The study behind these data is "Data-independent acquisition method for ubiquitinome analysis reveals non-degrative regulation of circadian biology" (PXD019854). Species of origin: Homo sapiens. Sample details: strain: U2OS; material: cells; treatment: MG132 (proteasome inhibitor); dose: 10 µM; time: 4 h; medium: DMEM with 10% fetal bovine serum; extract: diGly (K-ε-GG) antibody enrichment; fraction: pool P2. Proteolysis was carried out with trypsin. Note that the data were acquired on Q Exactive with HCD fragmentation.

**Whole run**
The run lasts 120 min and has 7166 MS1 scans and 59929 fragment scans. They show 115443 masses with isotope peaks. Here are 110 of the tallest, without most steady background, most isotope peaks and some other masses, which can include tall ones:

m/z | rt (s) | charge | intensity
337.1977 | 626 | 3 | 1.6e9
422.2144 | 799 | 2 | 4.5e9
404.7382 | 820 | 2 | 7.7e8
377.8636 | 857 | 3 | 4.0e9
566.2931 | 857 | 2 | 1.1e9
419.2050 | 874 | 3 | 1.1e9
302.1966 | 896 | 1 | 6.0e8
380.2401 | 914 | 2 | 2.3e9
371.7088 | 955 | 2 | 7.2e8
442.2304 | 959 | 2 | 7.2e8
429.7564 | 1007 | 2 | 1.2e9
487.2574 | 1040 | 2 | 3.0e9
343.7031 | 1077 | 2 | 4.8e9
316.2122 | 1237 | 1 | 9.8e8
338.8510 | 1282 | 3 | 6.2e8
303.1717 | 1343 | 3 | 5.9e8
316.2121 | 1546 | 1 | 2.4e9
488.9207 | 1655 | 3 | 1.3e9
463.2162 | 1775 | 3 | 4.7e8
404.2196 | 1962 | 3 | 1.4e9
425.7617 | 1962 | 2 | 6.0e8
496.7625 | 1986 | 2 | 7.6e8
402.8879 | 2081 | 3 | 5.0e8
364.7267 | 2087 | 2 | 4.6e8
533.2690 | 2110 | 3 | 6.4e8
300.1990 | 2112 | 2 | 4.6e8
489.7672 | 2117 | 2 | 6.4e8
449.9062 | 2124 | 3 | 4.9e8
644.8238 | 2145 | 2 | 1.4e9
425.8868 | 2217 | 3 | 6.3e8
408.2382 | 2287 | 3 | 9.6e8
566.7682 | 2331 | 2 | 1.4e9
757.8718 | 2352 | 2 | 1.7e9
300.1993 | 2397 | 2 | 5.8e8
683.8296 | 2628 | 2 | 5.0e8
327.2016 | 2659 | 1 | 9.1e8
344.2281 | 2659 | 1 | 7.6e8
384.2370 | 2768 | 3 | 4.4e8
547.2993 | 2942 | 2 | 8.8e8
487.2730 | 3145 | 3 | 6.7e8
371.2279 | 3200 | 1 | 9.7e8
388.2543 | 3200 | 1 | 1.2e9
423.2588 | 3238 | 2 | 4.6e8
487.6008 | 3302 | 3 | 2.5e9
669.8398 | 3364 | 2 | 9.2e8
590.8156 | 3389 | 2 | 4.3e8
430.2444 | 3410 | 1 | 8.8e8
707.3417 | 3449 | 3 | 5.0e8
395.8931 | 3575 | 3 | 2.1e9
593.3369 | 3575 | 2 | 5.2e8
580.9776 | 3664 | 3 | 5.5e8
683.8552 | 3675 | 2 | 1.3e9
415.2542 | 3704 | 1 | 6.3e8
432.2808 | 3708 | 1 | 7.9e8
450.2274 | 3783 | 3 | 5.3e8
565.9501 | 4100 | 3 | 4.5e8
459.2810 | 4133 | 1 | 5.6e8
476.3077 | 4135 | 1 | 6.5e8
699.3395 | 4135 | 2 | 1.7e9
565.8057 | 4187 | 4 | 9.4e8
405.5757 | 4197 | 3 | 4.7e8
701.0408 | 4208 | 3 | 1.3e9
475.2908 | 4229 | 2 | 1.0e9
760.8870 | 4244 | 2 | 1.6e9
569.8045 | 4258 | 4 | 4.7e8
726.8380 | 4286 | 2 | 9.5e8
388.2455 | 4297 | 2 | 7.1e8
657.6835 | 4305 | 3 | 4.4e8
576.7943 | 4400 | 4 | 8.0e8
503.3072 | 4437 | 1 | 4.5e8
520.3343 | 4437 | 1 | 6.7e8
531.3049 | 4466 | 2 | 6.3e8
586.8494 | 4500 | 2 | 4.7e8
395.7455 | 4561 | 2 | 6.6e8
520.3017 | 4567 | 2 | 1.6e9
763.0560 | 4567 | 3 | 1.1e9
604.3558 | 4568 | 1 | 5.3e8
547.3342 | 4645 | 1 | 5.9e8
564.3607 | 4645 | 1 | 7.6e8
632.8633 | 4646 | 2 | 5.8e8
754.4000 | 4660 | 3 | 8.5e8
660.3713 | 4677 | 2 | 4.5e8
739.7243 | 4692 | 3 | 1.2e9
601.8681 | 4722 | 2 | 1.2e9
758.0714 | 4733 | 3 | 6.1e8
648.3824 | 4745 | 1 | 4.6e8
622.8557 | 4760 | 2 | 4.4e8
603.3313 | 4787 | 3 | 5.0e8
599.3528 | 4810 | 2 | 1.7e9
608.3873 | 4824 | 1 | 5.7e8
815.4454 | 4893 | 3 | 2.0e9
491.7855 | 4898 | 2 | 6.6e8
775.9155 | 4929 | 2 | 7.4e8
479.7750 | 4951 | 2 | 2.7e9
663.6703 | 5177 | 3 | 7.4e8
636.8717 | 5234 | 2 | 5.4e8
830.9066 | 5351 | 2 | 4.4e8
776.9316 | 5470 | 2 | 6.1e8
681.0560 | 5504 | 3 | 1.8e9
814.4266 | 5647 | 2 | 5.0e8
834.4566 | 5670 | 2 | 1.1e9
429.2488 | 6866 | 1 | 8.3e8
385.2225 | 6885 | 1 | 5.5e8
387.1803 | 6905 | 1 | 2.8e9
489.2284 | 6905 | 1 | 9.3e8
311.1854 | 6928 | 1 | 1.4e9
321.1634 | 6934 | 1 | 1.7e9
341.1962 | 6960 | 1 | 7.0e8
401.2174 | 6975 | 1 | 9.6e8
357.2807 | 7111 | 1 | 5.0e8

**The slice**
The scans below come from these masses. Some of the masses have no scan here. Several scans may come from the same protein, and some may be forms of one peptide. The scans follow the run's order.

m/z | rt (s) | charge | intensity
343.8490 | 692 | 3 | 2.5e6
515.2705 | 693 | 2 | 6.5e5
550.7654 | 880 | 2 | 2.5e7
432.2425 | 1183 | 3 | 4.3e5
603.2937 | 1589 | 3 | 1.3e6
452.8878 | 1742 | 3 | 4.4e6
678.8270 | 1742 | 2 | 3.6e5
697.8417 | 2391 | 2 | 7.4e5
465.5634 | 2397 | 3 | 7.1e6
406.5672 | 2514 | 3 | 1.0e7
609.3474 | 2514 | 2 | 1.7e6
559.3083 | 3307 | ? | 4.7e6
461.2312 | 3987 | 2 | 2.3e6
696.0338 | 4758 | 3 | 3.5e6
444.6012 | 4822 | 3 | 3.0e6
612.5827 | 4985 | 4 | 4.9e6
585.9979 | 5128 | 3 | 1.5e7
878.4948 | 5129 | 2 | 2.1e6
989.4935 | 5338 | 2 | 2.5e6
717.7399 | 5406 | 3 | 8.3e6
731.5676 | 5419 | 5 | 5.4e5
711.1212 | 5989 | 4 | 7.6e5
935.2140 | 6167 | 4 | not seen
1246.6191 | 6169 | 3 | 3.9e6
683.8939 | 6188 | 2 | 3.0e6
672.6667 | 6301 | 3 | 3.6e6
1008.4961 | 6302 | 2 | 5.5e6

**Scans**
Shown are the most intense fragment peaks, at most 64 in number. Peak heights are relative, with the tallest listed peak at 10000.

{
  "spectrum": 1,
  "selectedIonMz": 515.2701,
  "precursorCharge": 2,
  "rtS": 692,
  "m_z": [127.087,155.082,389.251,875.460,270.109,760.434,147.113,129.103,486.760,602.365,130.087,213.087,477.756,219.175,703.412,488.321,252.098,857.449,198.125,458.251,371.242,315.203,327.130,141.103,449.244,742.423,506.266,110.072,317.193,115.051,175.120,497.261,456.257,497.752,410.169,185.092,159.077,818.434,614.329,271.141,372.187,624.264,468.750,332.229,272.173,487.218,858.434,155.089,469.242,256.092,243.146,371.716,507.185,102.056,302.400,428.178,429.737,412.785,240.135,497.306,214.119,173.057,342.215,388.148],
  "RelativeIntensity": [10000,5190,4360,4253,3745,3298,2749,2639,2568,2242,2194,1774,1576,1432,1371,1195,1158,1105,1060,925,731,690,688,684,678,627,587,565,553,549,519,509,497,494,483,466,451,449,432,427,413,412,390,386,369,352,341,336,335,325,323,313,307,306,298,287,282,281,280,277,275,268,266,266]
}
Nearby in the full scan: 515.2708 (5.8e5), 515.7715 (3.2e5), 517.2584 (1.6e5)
Interpretation: GPDGTNVK(+114.04)K (confidence 99%)
Assigned peaks: 127.09 a2+; 129.10 y1-H2O+; 130.09 y1-NH3+; 147.11 y1+; 155.08 b2+; 159.08 internal GT; 173.06 internal DG; 185.09 internal PD-CO; 213.09 internal PD; 214.12 internal NV; 252.10 b3-H2O+; 270.11 b3+; 327.13 b4+; 342.22 internal VK(+114.04); 371.24 y2-H2O+; 371.72 y6-H2O++; 372.19 internal GTNV; 388.15 internal DGTN; 389.25 y2+; 410.17 b5-H2O+; 428.18 b5+; 456.26 internal NVK(+114.04); 477.76 y8-H2O++; 486.76 y8++; 488.32 y3+; 506.27 prec-H2O++; 602.37 y4+; 624.26 b7-NH3+; 703.41 y5+; 742.42 y6-H2O+; 760.43 y6+; 857.45 y7-H2O+; 858.43 y7-NH3+; 875.46 y7+

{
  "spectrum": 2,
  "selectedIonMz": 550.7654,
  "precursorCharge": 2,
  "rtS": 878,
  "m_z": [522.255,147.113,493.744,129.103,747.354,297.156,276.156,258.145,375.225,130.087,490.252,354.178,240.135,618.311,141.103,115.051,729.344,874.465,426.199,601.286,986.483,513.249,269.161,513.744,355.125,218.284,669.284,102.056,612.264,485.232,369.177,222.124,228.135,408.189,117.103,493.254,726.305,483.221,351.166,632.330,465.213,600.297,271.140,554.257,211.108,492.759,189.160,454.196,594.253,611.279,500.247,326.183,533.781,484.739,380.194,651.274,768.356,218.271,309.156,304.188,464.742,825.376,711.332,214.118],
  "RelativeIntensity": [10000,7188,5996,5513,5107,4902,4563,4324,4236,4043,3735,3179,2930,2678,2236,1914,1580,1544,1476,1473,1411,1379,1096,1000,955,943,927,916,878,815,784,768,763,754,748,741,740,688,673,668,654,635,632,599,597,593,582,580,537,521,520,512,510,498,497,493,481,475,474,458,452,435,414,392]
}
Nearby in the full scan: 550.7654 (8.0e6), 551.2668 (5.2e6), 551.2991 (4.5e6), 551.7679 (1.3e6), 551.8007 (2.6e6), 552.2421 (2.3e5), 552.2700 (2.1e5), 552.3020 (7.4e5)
Interpretation: (-17.03)-QK(+114.04)EQDVEK (confidence 99%)
Assigned peaks: 102.06 imm(E); 129.10 y1-H2O+; 130.09 y1-NH3+; 147.11 y1+; 258.15 y2-H2O+; 276.16 y2+; 326.18 a2+; 354.18 b2+; 375.23 y3+; 465.21 b3-H2O+; 483.22 b3+; 490.25 y4+; 500.25 internal K(+114.04)EQ; 594.25 b4-NH3+; 600.30 y5-H2O+; 601.29 y5-NH3+; 611.28 b4+; 618.31 y5+; 726.31 b5+; 729.34 y6-H2O+; 747.35 y6+; 825.38 b6+

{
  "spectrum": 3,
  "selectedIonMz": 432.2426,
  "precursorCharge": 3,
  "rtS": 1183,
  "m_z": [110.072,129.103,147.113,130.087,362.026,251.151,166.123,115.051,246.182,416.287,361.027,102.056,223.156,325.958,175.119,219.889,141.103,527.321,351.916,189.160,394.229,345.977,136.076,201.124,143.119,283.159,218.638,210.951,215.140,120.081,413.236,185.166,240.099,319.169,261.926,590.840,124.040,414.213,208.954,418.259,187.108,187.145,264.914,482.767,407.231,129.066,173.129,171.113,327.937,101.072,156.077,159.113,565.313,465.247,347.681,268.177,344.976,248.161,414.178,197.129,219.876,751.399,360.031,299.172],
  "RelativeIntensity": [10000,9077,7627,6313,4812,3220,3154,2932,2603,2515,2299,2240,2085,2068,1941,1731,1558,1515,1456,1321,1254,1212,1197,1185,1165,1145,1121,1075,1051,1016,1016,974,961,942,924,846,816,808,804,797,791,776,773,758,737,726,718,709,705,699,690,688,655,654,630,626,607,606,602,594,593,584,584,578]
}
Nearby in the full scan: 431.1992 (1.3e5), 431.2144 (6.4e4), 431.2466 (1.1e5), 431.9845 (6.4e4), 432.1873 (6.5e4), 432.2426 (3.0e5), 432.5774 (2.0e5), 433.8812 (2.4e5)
Interpretation: HLK(+114.04)EEQGLVK (confidence 90%)
Assigned peaks: 101.07 imm(Q); 102.06 imm(E); 110.07 imm(H); 129.10 y1-H2O+; 130.09 y1-NH3+; 147.11 y1+; 223.16 a2+; 246.18 y2+; 251.15 b2+; 299.17 internal QGL; 416.29 y4+; 527.32 y5-NH3+

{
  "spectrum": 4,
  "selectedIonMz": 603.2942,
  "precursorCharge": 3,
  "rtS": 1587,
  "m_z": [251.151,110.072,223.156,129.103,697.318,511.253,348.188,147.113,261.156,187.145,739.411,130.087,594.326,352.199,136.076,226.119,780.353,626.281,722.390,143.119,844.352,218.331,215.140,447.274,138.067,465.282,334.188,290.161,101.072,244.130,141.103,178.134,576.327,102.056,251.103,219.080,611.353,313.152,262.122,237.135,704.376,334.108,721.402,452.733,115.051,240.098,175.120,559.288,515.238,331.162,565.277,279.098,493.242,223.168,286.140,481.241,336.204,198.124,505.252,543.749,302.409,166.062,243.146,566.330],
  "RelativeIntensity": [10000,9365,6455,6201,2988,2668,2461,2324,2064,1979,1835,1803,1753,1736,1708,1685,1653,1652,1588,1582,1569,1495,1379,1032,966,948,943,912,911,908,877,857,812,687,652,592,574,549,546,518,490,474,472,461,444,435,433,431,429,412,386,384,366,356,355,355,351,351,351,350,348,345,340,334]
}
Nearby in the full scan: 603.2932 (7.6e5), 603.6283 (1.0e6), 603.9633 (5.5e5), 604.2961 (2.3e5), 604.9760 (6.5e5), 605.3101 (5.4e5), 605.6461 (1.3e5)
Interpretation: HLTIEQK(+114.04)M(+15.99)ADYSNK (confidence 99%)
Assigned peaks: 101.07 imm(Q); 102.06 imm(E); 110.07 imm(H); 129.10 y1-H2O+; 130.09 y1-NH3+; 136.08 imm(Y); 147.11 y1+; 187.15 internal LT-CO; 215.14 internal LT; 219.08 internal M(+15.99)A; 223.16 a2+; 243.15 y2-H2O+; 244.13 y2-NH3+; 251.10 internal YS; 251.15 b2+; 261.16 y2+; 279.10 internal DY; 331.16 y3-NH3+; 334.11 internal M(+15.99)AD; 334.19 b3-H2O+; 348.19 y3+; 352.20 b3+; 447.27 b4-H2O+; 465.28 b4+; 493.24 y4-H2O+; 511.25 y4+; 543.75 y8++; 566.33 a5+; 594.33 b5+; 626.28 y5+; 697.32 y6+; 704.38 b6-H2O+; 722.39 b6+; 780.35 y7-CH4SO+; 844.35 y7+

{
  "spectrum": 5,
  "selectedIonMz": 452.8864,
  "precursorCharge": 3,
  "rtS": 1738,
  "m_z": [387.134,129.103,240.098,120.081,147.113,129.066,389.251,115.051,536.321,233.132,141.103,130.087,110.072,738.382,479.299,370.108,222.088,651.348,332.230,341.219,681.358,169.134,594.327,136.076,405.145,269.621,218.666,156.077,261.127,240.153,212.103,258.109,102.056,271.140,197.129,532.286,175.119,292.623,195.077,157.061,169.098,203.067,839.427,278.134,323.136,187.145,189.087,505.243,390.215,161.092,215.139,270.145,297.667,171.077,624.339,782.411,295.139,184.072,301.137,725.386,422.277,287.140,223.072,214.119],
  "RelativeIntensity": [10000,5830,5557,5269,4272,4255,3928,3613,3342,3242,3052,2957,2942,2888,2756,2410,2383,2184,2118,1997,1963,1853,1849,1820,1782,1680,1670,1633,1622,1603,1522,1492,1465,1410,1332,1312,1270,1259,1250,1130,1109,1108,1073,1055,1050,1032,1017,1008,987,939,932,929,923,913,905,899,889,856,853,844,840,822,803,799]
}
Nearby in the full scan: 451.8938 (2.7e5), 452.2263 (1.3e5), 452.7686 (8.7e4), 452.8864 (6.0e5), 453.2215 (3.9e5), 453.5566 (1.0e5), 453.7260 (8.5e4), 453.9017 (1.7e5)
Interpretation: EQM(+15.99)LTSDFK(+114.04)K (confidence 99%)
Assigned peaks: 102.06 a1+; 120.08 imm(F); 129.10 y1-H2O+; 130.09 y1-NH3+; 147.11 y1+; 240.10 b2-H2O+; 258.11 b2+; 387.13 b3-H2O+; 389.25 y2+; 405.15 b3+; 505.24 internal DFK(+114.04); 536.32 y3+; 651.35 y4+; 738.38 y5+; 839.43 y6+

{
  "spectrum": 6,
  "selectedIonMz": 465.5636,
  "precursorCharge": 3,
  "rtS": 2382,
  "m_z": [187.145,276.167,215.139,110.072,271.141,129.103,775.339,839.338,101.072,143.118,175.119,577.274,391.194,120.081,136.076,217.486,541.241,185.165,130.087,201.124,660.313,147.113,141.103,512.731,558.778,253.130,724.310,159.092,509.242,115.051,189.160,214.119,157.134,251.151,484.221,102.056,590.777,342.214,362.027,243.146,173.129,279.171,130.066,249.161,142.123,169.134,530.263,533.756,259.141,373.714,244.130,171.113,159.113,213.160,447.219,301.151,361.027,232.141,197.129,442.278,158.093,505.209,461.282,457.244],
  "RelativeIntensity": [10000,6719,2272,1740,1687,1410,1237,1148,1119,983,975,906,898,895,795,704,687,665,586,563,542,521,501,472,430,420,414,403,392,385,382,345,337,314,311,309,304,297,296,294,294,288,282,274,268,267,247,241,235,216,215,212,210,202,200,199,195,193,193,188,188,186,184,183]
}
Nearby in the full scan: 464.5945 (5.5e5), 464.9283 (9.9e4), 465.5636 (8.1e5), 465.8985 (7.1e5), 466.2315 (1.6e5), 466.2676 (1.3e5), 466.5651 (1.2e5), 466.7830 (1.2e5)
Interpretation: TLVK(+114.04)DM(+15.99)WDTR (confidence 99%)
Assigned peaks: 158.09 y1-NH3+; 159.09 imm(W); 175.12 y1+; 185.17 internal LV-CO; 187.15 a2+; 197.13 b2-H2O+; 213.16 internal LV; 215.14 b2+; 259.14 y2-NH3+; 276.17 y2+; 342.21 internal VK(+114.04); 391.19 y3+; 457.24 internal VK(+114.04)D; 505.21 internal K(+114.04)DM(+15.99); 509.24 y7-CH4SO++; 541.24 y7++; 558.78 y8-CH4SO++; 577.27 y4+; 590.78 y8++; 660.31 y5-CH4SO+; 724.31 y5+; 775.34 y6-CH4SO+; 839.34 y6+

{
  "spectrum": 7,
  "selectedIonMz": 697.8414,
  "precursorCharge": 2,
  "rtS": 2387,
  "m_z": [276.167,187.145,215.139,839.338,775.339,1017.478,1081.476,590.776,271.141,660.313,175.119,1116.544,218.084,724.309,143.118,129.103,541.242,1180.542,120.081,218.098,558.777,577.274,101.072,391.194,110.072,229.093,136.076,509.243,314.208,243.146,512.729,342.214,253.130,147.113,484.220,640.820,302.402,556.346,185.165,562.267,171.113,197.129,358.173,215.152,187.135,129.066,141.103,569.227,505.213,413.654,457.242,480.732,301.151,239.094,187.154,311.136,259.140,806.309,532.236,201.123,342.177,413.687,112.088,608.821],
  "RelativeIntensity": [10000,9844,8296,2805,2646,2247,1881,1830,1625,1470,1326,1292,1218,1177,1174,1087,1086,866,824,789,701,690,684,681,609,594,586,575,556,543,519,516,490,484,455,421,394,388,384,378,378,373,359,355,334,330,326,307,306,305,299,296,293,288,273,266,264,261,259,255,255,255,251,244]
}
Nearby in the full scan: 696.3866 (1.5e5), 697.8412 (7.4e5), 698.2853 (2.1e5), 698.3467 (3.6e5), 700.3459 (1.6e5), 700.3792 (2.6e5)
The same neutral mass as scan 6, at another charge and at about the same time. Shared peaks include scan 6's y1+, y2+, y3+, y4+, y5+, y6+, y7++ and y8++.
Interpretation: TLVK(+114.04)DM(+15.99)WDTR (confidence 99%)
Assigned peaks: 112.09 imm(R-NH3); 175.12 y1+; 187.15 a2+; 197.13 b2-H2O+; 215.14 b2+; 259.14 y2-NH3+; 276.17 y2+; 314.21 b3+; 342.21 internal VK(+114.04); 358.17 internal K(+114.04)D; 391.19 y3+; 457.24 internal VK(+114.04)D; 509.24 y7-CH4SO++; 532.24 y7-H2O++; 541.24 y7++; 556.35 b4+; 558.78 y8-CH4SO++; 577.27 y4+; 590.78 y8++; 660.31 y5-CH4SO+; 724.31 y5+; 775.34 y6-CH4SO+; 839.34 y6+; 1017.48 y7-CH4SO+; 1081.48 y7+; 1116.54 y8-CH4SO+; 1180.54 y8+

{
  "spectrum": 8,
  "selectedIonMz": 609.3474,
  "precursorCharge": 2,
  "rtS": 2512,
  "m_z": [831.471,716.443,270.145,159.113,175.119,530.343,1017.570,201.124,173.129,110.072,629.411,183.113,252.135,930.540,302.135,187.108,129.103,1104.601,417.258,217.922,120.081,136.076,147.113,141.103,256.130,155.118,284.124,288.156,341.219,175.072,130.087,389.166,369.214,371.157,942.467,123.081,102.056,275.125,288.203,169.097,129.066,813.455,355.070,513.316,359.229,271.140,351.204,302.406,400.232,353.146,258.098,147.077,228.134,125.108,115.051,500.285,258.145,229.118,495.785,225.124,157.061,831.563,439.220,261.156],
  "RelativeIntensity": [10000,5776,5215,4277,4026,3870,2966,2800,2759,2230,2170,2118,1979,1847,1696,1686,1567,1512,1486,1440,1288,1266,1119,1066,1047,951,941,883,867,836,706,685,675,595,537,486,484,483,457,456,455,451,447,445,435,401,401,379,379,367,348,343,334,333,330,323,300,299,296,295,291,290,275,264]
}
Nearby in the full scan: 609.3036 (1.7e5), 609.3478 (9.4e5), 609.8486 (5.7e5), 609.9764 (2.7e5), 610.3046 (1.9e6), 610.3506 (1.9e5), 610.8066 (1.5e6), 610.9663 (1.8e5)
Interpretation: LSSVDSVLK(+114.04)R (confidence 99%)
Assigned peaks: 147.08 internal SS-CO; 157.06 internal SS-H2O; 159.11 internal SV-CO; 169.10 internal SV-H2O; 173.13 a2+; 175.07 internal SS; 175.12 y1+; 183.11 b2-H2O+; 187.11 internal SV; 201.12 b2+; 270.15 b3-H2O+; 284.12 internal SVD-H2O; 288.16 b3+; 302.14 internal SVD; 369.21 b4-H2O+; 389.17 internal SSVD; 400.23 y2-NH3+; 417.26 y2+; 500.29 y8-H2O++; 513.32 y3-NH3+; 530.34 y3+; 629.41 y4+; 716.44 y5+; 813.46 y6-H2O+; 831.47 y6+; 930.54 y7+; 1017.57 y8+; 1104.60 y9+

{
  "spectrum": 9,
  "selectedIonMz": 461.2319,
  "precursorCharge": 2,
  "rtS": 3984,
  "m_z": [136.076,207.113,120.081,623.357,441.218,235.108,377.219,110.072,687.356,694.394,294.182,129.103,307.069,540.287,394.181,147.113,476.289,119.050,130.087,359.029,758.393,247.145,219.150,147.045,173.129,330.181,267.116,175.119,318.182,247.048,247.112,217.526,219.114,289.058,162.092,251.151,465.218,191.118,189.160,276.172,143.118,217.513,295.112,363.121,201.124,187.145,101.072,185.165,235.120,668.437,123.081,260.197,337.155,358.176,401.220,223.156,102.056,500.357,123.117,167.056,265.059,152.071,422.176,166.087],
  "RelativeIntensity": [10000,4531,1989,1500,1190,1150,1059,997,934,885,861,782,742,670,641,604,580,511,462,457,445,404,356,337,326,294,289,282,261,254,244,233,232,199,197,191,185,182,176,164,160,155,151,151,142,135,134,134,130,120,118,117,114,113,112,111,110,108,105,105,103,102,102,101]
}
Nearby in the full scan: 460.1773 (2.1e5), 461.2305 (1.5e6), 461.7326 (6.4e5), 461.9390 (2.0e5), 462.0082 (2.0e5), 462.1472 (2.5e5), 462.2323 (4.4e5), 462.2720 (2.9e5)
Interpretation: YAFVM(+15.99)FK (confidence 99%)
Assigned peaks: 120.08 imm(F); 129.10 y1-H2O+; 130.09 y1-NH3+; 136.08 imm(Y); 147.11 y1+; 191.12 internal AF-CO; 207.11 a2+; 219.11 internal AF; 219.15 internal FV-CO; 235.11 b2+; 247.11 internal VM(+15.99); 247.15 internal FV; 267.12 internal M(+15.99)F-CO; 276.17 y2-H2O+; 294.18 y2+; 295.11 internal M(+15.99)F; 318.18 internal AFV; 377.22 y3-CH4SO+; 394.18 internal FVM(+15.99); 441.22 y3+; 465.22 internal AFVM(+15.99); 476.29 y4-CH4SO+; 540.29 y4+; 623.36 y5-CH4SO+; 687.36 y5+; 694.39 y6-CH4SO+; 758.39 y6+

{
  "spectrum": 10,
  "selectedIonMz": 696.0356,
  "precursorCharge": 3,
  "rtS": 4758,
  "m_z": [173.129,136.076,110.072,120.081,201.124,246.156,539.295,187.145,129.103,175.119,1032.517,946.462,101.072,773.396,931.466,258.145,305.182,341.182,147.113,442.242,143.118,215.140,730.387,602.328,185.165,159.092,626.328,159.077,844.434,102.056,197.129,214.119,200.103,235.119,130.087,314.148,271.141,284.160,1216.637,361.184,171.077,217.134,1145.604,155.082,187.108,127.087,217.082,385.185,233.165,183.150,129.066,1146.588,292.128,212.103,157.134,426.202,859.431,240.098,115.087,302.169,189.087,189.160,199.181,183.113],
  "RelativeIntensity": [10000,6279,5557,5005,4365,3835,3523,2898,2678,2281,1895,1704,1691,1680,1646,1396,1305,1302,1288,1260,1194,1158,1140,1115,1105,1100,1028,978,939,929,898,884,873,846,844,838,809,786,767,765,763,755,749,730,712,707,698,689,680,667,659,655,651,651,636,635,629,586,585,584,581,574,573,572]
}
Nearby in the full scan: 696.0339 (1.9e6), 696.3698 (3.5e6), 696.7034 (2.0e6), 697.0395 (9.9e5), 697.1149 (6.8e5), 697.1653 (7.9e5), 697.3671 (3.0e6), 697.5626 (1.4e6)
Interpretation: LPGK(+114.04)WPFSLSEQQLDAR (confidence 90%)
Assigned peaks: 101.07 imm(Q); 102.06 imm(E); 120.08 imm(F); 159.09 imm(W); 175.12 y1+; 183.15 a2+; 246.16 y2+; 361.18 y3+; 602.33 y5+; 730.39 y6+; 859.43 y7+; 946.46 y8+; 1146.59 y10+

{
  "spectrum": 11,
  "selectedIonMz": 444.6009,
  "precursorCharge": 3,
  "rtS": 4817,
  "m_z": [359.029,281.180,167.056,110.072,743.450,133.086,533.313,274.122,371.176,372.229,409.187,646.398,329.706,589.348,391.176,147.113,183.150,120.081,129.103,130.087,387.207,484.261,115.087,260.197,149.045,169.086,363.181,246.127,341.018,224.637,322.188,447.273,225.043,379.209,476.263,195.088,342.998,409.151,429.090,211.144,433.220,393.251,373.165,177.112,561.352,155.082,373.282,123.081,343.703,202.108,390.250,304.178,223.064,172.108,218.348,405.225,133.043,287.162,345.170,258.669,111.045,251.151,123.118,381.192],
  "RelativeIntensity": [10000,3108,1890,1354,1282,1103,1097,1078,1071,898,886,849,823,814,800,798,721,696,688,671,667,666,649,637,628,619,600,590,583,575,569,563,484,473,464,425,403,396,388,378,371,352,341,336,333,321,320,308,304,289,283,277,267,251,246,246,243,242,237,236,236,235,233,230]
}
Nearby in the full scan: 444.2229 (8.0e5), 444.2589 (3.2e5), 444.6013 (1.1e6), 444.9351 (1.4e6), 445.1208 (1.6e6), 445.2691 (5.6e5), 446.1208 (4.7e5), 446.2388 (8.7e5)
Interpretation: ALHGPLPLC(+57.02)LLK (confidence 99%)
Assigned peaks: 110.07 imm(H); 129.10 y1-H2O+; 130.09 y1-NH3+; 133.04 imm(C(cam)); 147.11 y1+; 260.20 y2+; 304.18 b3-H2O+; 322.19 b3+; 343.70 b7++; 371.18 internal PLC(+57.02); 372.23 y6++; 373.28 y3+; 379.21 b4+; 387.21 internal LC(+57.02)L; 405.23 internal LHGP; 476.26 b5+; 484.26 internal LPLC(+57.02); 533.31 y4+; 561.35 a6+; 589.35 b6+; 646.40 y5+; 743.45 y6+

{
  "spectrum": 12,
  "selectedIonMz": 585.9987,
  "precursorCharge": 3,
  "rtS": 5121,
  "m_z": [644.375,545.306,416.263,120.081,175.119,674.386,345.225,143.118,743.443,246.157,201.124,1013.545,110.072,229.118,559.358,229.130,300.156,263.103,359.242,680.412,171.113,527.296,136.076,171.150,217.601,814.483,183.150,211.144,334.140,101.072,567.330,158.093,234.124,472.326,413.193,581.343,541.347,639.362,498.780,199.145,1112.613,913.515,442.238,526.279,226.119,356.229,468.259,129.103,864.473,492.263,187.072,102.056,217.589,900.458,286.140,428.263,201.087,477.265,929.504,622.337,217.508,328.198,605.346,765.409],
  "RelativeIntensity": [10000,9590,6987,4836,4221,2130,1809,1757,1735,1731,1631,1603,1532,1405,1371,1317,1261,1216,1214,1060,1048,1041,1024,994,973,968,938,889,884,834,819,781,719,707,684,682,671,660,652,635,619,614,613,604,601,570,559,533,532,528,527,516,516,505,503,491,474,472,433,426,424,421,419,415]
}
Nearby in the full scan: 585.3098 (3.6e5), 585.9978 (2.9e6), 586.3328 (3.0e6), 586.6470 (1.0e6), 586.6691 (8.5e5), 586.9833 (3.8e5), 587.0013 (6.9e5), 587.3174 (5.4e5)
Interpretation: LPQK(+114.04)VFDAVVEAVAR (confidence 99%)
Assigned peaks: 101.07 imm(Q); 102.06 imm(E); 120.08 imm(F); 143.12 internal AV-CO; 158.09 y1-NH3+; 171.11 internal AV; 171.15 internal VV-CO; 175.12 y1+; 183.15 a2+; 187.07 internal DA; 199.15 internal VV; 201.09 internal EA; 201.12 internal VE-CO; 211.14 b2+; 226.12 internal PQ; 229.12 internal VE; 229.13 y2-NH3+; 246.16 y2+; 263.10 internal FD; 286.14 internal DAV; 300.16 internal VEA; 328.20 y3-NH3+; 334.14 internal FDA; 345.23 y3+; 416.26 y4+; 468.26 internal PQK(+114.04); 527.30 y5-H2O+; 545.31 y5+; 567.33 internal PQK(+114.04)V; 581.34 b4+; 644.38 y6+; 680.41 b5+; 743.44 y7+; 814.48 y8+; 929.50 y9+; 1013.55 b8+; 1112.61 b9+

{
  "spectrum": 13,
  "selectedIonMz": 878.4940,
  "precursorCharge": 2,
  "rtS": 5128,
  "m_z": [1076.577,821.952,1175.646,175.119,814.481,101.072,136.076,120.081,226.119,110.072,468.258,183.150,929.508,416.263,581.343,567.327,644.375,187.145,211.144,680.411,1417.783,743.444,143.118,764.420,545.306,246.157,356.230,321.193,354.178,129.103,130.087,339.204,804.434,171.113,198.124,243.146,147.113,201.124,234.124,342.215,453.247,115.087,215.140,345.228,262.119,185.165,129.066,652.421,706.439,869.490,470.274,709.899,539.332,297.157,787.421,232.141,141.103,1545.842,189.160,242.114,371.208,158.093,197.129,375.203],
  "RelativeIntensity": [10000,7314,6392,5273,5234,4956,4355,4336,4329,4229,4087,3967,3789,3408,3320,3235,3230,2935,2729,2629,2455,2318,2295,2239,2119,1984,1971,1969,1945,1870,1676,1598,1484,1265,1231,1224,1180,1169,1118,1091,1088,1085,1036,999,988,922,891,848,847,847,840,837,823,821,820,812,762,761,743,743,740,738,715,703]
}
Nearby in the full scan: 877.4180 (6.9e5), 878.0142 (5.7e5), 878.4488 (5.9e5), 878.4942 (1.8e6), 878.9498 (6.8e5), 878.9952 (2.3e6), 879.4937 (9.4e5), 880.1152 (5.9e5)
Same neutral mass as scan 12, at another charge and at about the same time. The peaks in common include scan 12's y2+, y3+, y4+, y5+, y6+, y7+, y8+ and y9+.
Interpretation: LPQK(+114.04)VFDAVVEAVAR (confidence 99%)
Assigned peaks: 101.07 imm(Q); 120.08 imm(F); 143.12 internal AV-CO; 158.09 y1-NH3+; 171.11 internal AV; 175.12 y1+; 183.15 a2+; 198.12 internal PQ-CO; 211.14 b2+; 226.12 internal PQ; 246.16 y2+; 321.19 b3-H2O+; 339.20 b3+; 342.22 internal K(+114.04)V; 345.23 y3+; 371.21 internal QK(+114.04); 416.26 y4+; 468.26 internal PQK(+114.04); 470.27 internal QK(+114.04)V; 545.31 y5+; 567.33 internal PQK(+114.04)V; 581.34 b4+; 644.38 y6+; 652.42 a5+; 680.41 b5+; 743.44 y7+; 764.42 y13-H2O++; 814.48 y8+; 821.95 y14++; 869.49 prec-H2O++; 929.51 y9+; 1076.58 y10+; 1175.65 y11+; 1417.78 y12+; 1545.84 y13+

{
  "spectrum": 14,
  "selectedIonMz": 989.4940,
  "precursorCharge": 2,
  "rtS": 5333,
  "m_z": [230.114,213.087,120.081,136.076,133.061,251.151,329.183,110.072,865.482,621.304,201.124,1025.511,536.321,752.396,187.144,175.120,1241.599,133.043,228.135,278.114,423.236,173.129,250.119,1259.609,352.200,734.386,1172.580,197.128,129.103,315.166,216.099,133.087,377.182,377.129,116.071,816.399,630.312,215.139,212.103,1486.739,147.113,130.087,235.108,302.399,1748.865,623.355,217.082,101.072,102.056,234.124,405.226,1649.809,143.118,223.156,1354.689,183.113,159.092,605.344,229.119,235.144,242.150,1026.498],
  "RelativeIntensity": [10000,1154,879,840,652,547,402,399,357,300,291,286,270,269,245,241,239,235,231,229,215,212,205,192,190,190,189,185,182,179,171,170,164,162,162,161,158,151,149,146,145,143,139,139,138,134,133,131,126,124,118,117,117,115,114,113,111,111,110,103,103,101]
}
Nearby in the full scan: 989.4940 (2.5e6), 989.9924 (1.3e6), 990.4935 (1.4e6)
Interpretation: LHTALSELC(+57.02)FSINYVPN (confidence 99%)
Assigned peaks: 102.06 imm(E); 110.07 imm(H); 120.08 imm(F); 133.04 imm(C(cam)); 133.06 y1+; 136.08 imm(Y); 173.13 internal LS-CO; 183.11 internal LS-H2O; 197.13 internal VP; 201.12 internal LS; 212.10 y2-H2O+; 213.09 y2-NH3+; 217.08 internal SE; 223.16 a2+; 228.14 internal IN; 230.11 y2+; 235.11 internal FS; 250.12 internal NY-CO; 251.15 b2+; 278.11 internal NY; 315.17 internal SIN; 329.18 y3+; 352.20 b3+; 377.18 internal NYV; 405.23 b4-H2O+; 423.24 b4+; 536.32 b5+; 605.34 b6-H2O+; 621.30 b11-H2O++; 623.36 b6+; 630.31 b11++; 734.39 b7-H2O+; 752.40 b7+; 816.40 b14-H2O++; 865.48 b8+; 1025.51 b9+; 1172.58 b10+; 1241.60 b11-H2O+; 1259.61 b11+; 1354.69 b12-H2O+; 1486.74 b13+; 1649.81 b14+; 1748.87 b15+

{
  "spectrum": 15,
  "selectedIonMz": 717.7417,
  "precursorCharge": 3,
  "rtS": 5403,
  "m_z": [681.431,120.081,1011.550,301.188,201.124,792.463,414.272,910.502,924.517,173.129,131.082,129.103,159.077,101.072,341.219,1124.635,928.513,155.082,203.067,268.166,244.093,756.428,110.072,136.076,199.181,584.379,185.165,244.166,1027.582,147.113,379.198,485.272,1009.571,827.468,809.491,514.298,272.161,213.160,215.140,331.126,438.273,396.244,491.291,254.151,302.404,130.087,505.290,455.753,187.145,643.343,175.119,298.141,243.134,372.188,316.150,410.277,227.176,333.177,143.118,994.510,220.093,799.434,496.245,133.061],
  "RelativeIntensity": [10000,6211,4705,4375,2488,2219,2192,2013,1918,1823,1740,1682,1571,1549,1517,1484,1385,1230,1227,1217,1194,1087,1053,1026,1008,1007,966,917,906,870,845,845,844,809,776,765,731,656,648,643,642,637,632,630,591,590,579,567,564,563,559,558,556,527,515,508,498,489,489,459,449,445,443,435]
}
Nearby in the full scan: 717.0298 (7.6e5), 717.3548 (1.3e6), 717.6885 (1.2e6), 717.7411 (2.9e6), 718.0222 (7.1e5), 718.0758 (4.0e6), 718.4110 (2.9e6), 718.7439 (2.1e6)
Interpretation: SALK(+114.04)ELATVLSDQPGLLGPK (confidence 99%)
Assigned peaks: 101.07 imm(Q); 129.10 y1-H2O+; 130.09 y1-NH3+; 131.08 a2+; 147.11 y1+; 155.08 internal PG; 159.08 b2+; 173.13 internal TV-CO; 185.17 internal VL-CO; 199.18 internal LL-CO; 201.12 internal TV; 203.07 internal SD; 213.16 internal VL; 215.14 internal EL-CO; 227.18 internal LL; 243.13 internal EL; 244.09 internal DQ; 244.17 y2+; 254.15 b3-H2O+; 268.17 internal PGL; 272.16 b3+; 298.14 internal LSD-H2O; 301.19 y3+; 316.15 internal LSD; 331.13 internal SDQ; 341.22 y7++; 372.19 internal K(+114.04)E; 414.27 y4+; 438.27 internal PGLLG; 455.75 b8-H2O++; 485.27 internal LK(+114.04)E; 505.29 b9-H2O++; 514.30 b4+; 584.38 y6+; 643.34 b5+; 681.43 y7+; 756.43 b6+; 792.46 y8-NH3+; 809.49 y8+; 827.47 b7+; 910.50 b8-H2O+; 924.52 y9+; 928.51 b8+; 1009.57 b9-H2O+; 1011.55 y10+; 1027.58 b9+; 1124.64 y11+

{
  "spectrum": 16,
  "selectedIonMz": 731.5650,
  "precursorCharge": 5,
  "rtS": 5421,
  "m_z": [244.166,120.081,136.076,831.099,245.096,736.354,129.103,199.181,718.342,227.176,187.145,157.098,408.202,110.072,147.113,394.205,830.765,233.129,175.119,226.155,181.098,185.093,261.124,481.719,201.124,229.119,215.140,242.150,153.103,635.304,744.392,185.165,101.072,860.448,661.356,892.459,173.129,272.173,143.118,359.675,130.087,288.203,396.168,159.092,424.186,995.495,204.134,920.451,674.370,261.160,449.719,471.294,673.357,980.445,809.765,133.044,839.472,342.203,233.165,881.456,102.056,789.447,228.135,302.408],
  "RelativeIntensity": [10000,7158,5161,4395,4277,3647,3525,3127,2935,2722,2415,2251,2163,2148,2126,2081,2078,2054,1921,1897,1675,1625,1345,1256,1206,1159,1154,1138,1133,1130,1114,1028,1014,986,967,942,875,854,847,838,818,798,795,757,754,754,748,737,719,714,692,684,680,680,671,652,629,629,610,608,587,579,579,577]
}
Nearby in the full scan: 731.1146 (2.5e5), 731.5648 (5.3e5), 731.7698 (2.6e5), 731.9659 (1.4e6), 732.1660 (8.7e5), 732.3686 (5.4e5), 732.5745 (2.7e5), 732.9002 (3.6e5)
Interpretation: KEETFTPM(+15.99)PSPYYM(+15.99)ELTK(+114.04)LLLNHASDNIPK (confidence 90%)
Assigned peaks: 102.06 imm(E); 110.07 imm(H); 120.08 imm(F); 129.10 y1-H2O+; 130.09 y1-NH3+; 136.08 imm(Y); 147.11 y1+; 185.09 b3-H2O++; 187.15 internal LT-CO; 199.18 internal LL-CO; 215.14 internal LT; 226.16 y2-H2O+; 227.18 internal LL; 228.14 internal LN; 233.13 internal PY-CO; 244.17 y2+; 245.10 internal PM(+15.99); 261.12 internal PY; 359.68 b6-H2O++; 408.20 b7-H2O++; 424.19 internal PYY; 471.29 y4+; 481.72 b8-H2O++; 635.30 b5+; 673.36 y6+; 718.34 b6-H2O+; 736.35 b6+; 744.39 y7+; 830.77 y20+++; 831.10 y20+++ M+1; 839.47 y14++; 881.46 y8+; 980.45 b8+; 995.50 y9+

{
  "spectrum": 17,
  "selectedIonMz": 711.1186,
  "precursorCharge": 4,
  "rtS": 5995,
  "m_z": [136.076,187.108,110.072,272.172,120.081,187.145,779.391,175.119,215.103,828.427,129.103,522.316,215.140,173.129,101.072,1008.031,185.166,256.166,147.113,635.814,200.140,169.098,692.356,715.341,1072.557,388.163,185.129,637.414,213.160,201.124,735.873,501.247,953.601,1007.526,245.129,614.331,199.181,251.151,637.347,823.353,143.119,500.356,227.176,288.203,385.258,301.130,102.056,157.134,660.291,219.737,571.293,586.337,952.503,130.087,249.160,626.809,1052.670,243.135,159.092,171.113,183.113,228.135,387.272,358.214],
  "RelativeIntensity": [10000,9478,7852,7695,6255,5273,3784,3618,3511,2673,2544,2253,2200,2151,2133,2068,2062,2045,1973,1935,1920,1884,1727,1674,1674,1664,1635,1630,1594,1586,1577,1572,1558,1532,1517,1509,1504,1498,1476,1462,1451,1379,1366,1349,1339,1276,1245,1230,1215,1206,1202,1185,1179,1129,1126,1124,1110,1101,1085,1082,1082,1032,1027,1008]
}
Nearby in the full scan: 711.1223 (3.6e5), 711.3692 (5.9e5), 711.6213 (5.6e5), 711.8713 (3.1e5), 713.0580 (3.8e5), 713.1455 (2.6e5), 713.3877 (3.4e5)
Interpretation: DVLSYHIPFLVSSIEDFK(+114.04)DHIPR (confidence 99%)
Assigned peaks: 102.06 imm(E); 110.07 imm(H); 120.08 imm(F); 136.08 imm(Y); 173.13 internal LS-CO; 175.12 y1+; 183.11 internal LS-H2O; 185.17 internal VL-CO; 187.11 a2+; 201.12 internal LS; 213.16 internal VL; 215.10 b2+; 215.14 internal IE-CO; 243.14 internal IE; 245.13 internal PF; 251.15 internal HI; 272.17 y2+; 301.13 internal YH; 358.21 internal IPF; 385.26 y3+; 388.16 internal SYH; 501.25 internal LSYH; 522.32 y4+; 571.29 y8++; 626.81 y9-H2O++; 635.81 y9++; 637.35 y5+; 692.36 y10++; 715.34 b6+; 735.87 y11++; 779.39 y12++; 828.43 b7+; 1007.53 y16++; 1008.03 y16++ M+1; 1072.56 b9+

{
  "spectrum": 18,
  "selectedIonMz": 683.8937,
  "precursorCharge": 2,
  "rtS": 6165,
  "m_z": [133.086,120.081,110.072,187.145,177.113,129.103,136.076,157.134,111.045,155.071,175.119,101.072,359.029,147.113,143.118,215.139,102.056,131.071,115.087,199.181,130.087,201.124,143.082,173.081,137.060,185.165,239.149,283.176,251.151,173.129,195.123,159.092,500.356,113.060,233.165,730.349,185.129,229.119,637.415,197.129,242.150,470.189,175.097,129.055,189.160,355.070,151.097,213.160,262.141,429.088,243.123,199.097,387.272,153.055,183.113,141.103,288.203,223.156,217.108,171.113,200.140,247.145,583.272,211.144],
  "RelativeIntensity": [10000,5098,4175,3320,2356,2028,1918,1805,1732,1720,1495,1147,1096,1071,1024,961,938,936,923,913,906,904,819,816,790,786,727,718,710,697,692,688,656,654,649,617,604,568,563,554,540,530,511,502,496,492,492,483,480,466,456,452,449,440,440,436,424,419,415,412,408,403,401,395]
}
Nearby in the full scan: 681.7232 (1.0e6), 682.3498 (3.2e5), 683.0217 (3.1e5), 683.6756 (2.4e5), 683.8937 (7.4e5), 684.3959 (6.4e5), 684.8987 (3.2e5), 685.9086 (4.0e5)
Interpretation: none found

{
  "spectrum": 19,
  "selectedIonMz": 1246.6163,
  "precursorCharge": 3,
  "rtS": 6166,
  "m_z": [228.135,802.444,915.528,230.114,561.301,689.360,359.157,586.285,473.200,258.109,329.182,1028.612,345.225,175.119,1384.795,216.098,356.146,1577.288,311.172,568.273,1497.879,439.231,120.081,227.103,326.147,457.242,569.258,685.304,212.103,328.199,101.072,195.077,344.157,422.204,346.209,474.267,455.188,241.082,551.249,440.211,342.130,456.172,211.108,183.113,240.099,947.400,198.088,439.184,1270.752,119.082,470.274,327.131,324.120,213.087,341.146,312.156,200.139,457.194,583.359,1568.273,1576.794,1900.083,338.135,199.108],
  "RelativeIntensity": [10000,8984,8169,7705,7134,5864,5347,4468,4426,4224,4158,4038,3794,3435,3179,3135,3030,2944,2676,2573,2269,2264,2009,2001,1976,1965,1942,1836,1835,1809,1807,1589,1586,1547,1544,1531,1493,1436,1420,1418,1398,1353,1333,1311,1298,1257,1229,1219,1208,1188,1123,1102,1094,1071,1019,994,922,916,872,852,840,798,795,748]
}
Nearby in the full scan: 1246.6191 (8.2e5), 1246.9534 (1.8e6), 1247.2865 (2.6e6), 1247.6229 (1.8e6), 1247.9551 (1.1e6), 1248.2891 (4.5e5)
Interpretation: INTQEPEETLDFDFC(+57.02)STNVINK(+114.04)IILQSEGLR (confidence 99%)
Assigned peaks: 101.07 imm(Q); 120.08 imm(F); 175.12 y1+; 198.09 internal NT-H2O; 199.11 internal EP-CO; 200.14 a2+; 211.11 b2-NH3+; 212.10 internal TQ-H2O; 216.10 internal NT; 227.10 internal EP; 228.14 b2+; 230.11 internal TQ; 240.10 internal QE-H2O; 258.11 internal QE; 311.17 b3-H2O+; 312.16 b3-NH3+; 326.15 internal NTQ-H2O; 328.20 y3-NH3+; 329.18 b3+; 338.14 internal EPE-H2O; 341.15 internal TQE-H2O; 344.16 internal NTQ; 345.23 y3+; 356.15 internal EPE; 359.16 internal TQE; 439.23 b4-H2O+; 440.21 b4-NH3+; 457.19 internal PEET; 457.24 b4+; 470.27 internal INK(+114.04); 473.20 internal NTQE; 474.27 y4+; 561.30 y5+; 568.27 b5-H2O+; 569.26 b5-NH3+; 583.36 internal INK(+114.04)I; 586.29 b5+; 685.30 internal PEETLD; 689.36 y6+; 802.44 y7+; 915.53 y8+; 1028.61 y9+; 1270.75 y10+; 1384.80 y11+; 1497.88 y12+; 1568.27 y26-NH3++; 1576.79 y26++; 1577.29 y26++ M+1

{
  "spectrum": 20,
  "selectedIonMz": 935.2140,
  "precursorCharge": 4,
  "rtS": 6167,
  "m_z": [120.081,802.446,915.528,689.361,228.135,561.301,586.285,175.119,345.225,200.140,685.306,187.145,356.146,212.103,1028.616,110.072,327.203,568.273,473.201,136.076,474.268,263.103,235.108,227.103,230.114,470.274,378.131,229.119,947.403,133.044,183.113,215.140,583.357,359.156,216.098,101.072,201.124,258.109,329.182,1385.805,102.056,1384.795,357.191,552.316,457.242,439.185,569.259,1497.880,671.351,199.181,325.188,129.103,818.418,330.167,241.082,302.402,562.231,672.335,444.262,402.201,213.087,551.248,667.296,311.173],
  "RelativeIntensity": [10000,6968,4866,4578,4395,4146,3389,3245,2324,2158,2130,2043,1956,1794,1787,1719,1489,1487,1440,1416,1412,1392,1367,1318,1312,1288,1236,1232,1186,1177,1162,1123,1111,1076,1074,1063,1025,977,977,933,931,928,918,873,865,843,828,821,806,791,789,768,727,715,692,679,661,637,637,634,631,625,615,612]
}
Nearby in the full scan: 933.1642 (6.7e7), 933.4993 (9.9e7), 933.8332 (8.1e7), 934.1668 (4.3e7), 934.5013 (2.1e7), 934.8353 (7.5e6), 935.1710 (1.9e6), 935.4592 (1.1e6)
The same neutral mass as scan 19, at another charge and at about the same time. Shared peaks include scan 19's y4+, y5+, y6+, y7+, y8+, y9+, y11+ and y12+.
Interpretation: INTQEPEETLDFDFC(+57.02)STNVINK(+114.04)IILQSEGLR (confidence 90%)
Assigned peaks: 101.07 imm(Q); 102.06 imm(E); 120.08 imm(F); 133.04 imm(C(cam)); 175.12 y1+; 187.15 internal TL-CO; 200.14 a2+; 201.12 internal LD-CO; 212.10 internal TQ-H2O; 215.14 internal TL; 216.10 internal NT; 227.10 internal EP; 228.14 b2+; 229.12 internal LD; 230.11 internal TQ; 235.11 internal DF-CO; 258.11 internal QE; 263.10 internal DF; 311.17 b3-H2O+; 327.20 internal NVI; 329.18 b3+; 330.17 internal TLD; 345.23 y3+; 356.15 internal EPE; 357.19 internal NK(+114.04); 359.16 internal TQE; 378.13 internal DFD; 402.20 internal STNV; 457.24 b4+; 470.27 internal INK(+114.04); 473.20 internal NTQE; 474.27 y4+; 561.30 y5+; 568.27 b5-H2O+; 569.26 b5-NH3+; 583.36 internal INK(+114.04)I; 586.29 b5+; 671.35 y6-H2O+; 672.34 y6-NH3+; 685.31 internal PEETLD; 689.36 y6+; 802.45 y7+; 915.53 y8+; 1028.62 y9+; 1384.80 y11+; 1385.81 y11+ M+1; 1497.88 y12+

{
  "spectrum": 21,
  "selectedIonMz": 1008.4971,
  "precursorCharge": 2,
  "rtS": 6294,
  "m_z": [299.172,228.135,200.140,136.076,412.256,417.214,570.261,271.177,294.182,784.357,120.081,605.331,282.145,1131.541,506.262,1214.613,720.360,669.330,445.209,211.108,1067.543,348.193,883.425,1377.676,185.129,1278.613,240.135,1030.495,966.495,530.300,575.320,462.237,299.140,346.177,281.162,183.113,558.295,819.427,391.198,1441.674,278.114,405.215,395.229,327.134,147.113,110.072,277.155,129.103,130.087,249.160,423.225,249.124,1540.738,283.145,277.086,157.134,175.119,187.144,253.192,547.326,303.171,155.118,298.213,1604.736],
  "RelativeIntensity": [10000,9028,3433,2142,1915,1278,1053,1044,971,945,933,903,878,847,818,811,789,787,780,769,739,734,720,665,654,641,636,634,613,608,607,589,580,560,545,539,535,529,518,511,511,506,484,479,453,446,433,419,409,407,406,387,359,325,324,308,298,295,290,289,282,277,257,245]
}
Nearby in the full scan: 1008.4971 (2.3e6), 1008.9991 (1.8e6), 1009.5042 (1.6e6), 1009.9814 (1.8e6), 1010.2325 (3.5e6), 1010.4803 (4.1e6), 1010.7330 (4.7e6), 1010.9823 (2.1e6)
Interpretation: NLALYYFTFVDVM(+15.99)EFK (confidence 99%)
Assigned peaks: 120.08 imm(F); 129.10 y1-H2O+; 130.09 y1-NH3+; 136.08 imm(Y); 147.11 y1+; 157.13 internal LA-CO; 185.13 internal LA; 200.14 a2+; 211.11 b2-NH3+; 228.14 b2+; 249.12 internal FT; 271.18 a3+; 277.09 internal M(+15.99)E; 277.16 y2-NH3+; 281.16 b3-H2O+; 282.15 b3-NH3+; 294.18 y2+; 298.21 internal LAL; 299.14 internal YY-CO; 299.17 b3+; 327.13 internal YY; 348.19 internal ALY; 395.23 b4-NH3+; 405.22 y3-H2O+; 412.26 b4+; 423.23 y3+; 506.26 y4-CH4SO+; 547.33 a5+; 558.30 b5-NH3+; 570.26 y4+; 575.32 b5+; 605.33 y5-CH4SO+; 669.33 y5+; 720.36 y6-CH4SO+; 784.36 y6+; 819.43 y7-CH4SO+; 883.43 y7+; 966.50 y8-CH4SO+; 1030.50 y8+; 1067.54 y9-CH4SO+; 1131.54 y9+; 1214.61 y10-CH4SO+; 1278.61 y10+; 1377.68 y11-CH4SO+; 1441.67 y11+; 1540.74 y12-CH4SO+; 1604.74 y12+

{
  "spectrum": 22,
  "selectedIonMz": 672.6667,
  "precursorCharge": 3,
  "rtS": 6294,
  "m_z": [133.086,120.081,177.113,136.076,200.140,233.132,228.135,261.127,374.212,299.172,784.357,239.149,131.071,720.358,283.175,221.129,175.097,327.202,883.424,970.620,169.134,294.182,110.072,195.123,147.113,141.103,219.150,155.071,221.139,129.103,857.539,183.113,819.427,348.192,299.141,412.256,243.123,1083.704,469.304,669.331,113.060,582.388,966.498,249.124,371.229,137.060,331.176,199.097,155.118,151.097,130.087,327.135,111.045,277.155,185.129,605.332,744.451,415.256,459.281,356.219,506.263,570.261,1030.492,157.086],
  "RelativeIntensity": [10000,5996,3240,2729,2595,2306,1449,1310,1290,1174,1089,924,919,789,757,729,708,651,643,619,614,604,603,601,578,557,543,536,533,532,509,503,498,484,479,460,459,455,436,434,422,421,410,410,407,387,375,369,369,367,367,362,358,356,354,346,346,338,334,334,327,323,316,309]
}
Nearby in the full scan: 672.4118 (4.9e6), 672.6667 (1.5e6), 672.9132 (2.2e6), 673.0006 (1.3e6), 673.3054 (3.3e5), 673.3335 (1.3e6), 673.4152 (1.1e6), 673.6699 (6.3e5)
The same neutral mass as scan 21, in a different charge state and at about the same time. Shared peaks include scan 21's b4+, y1+, y2+, y4+, y5+, y6+, y7+ and y8+.
Interpretation: NLALYYFTFVDVM(+15.99)EFK (confidence 99%)
Assigned peaks: 120.08 imm(F); 129.10 y1-H2O+; 130.09 y1-NH3+; 136.08 imm(Y); 147.11 y1+; 200.14 a2+; 228.14 b2+; 277.16 y2-NH3+; 294.18 y2+; 299.17 b3+; 348.19 internal ALY; 412.26 b4+; 506.26 y4-CH4SO+; 570.26 y4+; 605.33 y5-CH4SO+; 669.33 y5+; 720.36 y6-CH4SO+; 784.36 y6+; 819.43 y7-CH4SO+; 883.42 y7+; 966.50 y8-CH4SO+; 1030.49 y8+
Probable co-eluting peptide: M(+15.99)IIIIIEIIEK, 2+, precursor 672.41. Ions: 261.13 b2+; 374.21 b3+; 744.45 y6+; 857.54 y7+; 970.62 y8+; 1083.70 y9+

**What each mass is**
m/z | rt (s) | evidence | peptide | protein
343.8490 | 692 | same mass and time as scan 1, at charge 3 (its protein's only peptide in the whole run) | GPDGTNVK(+114.04)K | CLSTN1 (rests on one peptide)
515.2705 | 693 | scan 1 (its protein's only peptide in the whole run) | GPDGTNVK(+114.04)K | CLSTN1 (rests on one peptide)
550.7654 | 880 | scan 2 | (-17.03)-QK(+114.04)EQDVEK | NFE2L1
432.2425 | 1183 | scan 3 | HLK(+114.04)EEQGLVK | UTP23
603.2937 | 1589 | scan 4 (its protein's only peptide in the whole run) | HLTIEQK(+114.04)M(+15.99)ADYSNK | PDPR (rests on one peptide)
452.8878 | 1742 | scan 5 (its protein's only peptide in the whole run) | EQM(+15.99)LTSDFK(+114.04)K | MIS18BP1 (rests on one peptide)
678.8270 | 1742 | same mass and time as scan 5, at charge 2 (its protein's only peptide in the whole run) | EQM(+15.99)LTSDFK(+114.04)K | MIS18BP1 (rests on one peptide)
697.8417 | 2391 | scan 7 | TLVK(+114.04)DM(+15.99)WDTR | GINS2
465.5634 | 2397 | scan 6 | TLVK(+114.04)DM(+15.99)WDTR | GINS2
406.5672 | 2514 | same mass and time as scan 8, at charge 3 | LSSVDSVLK(+114.04)R | NCKAP1
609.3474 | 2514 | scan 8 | LSSVDSVLK(+114.04)R | NCKAP1
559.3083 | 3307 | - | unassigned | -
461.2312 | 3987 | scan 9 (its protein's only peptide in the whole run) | YAFVM(+15.99)FK | RBM12B (rests on one peptide)
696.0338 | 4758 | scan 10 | LPGK(+114.04)WPFSLSEQQLDAR | SNX27
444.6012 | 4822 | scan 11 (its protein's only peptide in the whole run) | ALHGPLPLC(+57.02)LLK | MACIR (rests on one peptide)
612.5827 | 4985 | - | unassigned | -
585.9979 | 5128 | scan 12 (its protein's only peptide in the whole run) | LPQK(+114.04)VFDAVVEAVAR | BACE2 (rests on one peptide)
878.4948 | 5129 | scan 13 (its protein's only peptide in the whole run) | LPQK(+114.04)VFDAVVEAVAR | BACE2 (rests on one peptide)
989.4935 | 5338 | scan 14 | LHTALSELC(+57.02)FSINYVPN | NCKAP1
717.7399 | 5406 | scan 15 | SALK(+114.04)ELATVLSDQPGLLGPK | NCKAP1
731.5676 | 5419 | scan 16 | KEETFTPM(+15.99)PSPYYM(+15.99)ELTK(+114.04)LLLNHASDNIPK | GINS2
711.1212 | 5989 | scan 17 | DVLSYHIPFLVSSIEDFK(+114.04)DHIPR | NCKAP1
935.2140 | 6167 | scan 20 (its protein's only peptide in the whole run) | INTQEPEETLDFDFC(+57.02)STNVINK(+114.04)IILQSEGLR | RAD1 (rests on one peptide)
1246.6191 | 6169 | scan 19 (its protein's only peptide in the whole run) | INTQEPEETLDFDFC(+57.02)STNVINK(+114.04)IILQSEGLR | RAD1 (rests on one peptide)
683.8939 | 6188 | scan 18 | unassigned | -
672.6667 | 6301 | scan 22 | NLALYYFTFVDVM(+15.99)EFK | NCKAP1
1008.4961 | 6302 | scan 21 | NLALYYFTFVDVM(+15.99)EFK | NCKAP1

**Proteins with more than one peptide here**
- Scans 6, 7 and 16: 2 peptides of DNA replication complex GINS protein PSF2 (GINS2, Q9Y248). These scans cover residues 80-109 and 115-124 of its 185 residues.
- Scans 8, 14, 15, 17, 21 and 22: 5 peptides of Nck-associated protein 1 (NCKAP1, Q9Y2A7). These scans cover residues 89-104, 348-367, 678-694, 897-906 and 926-948 of its 1128 residues.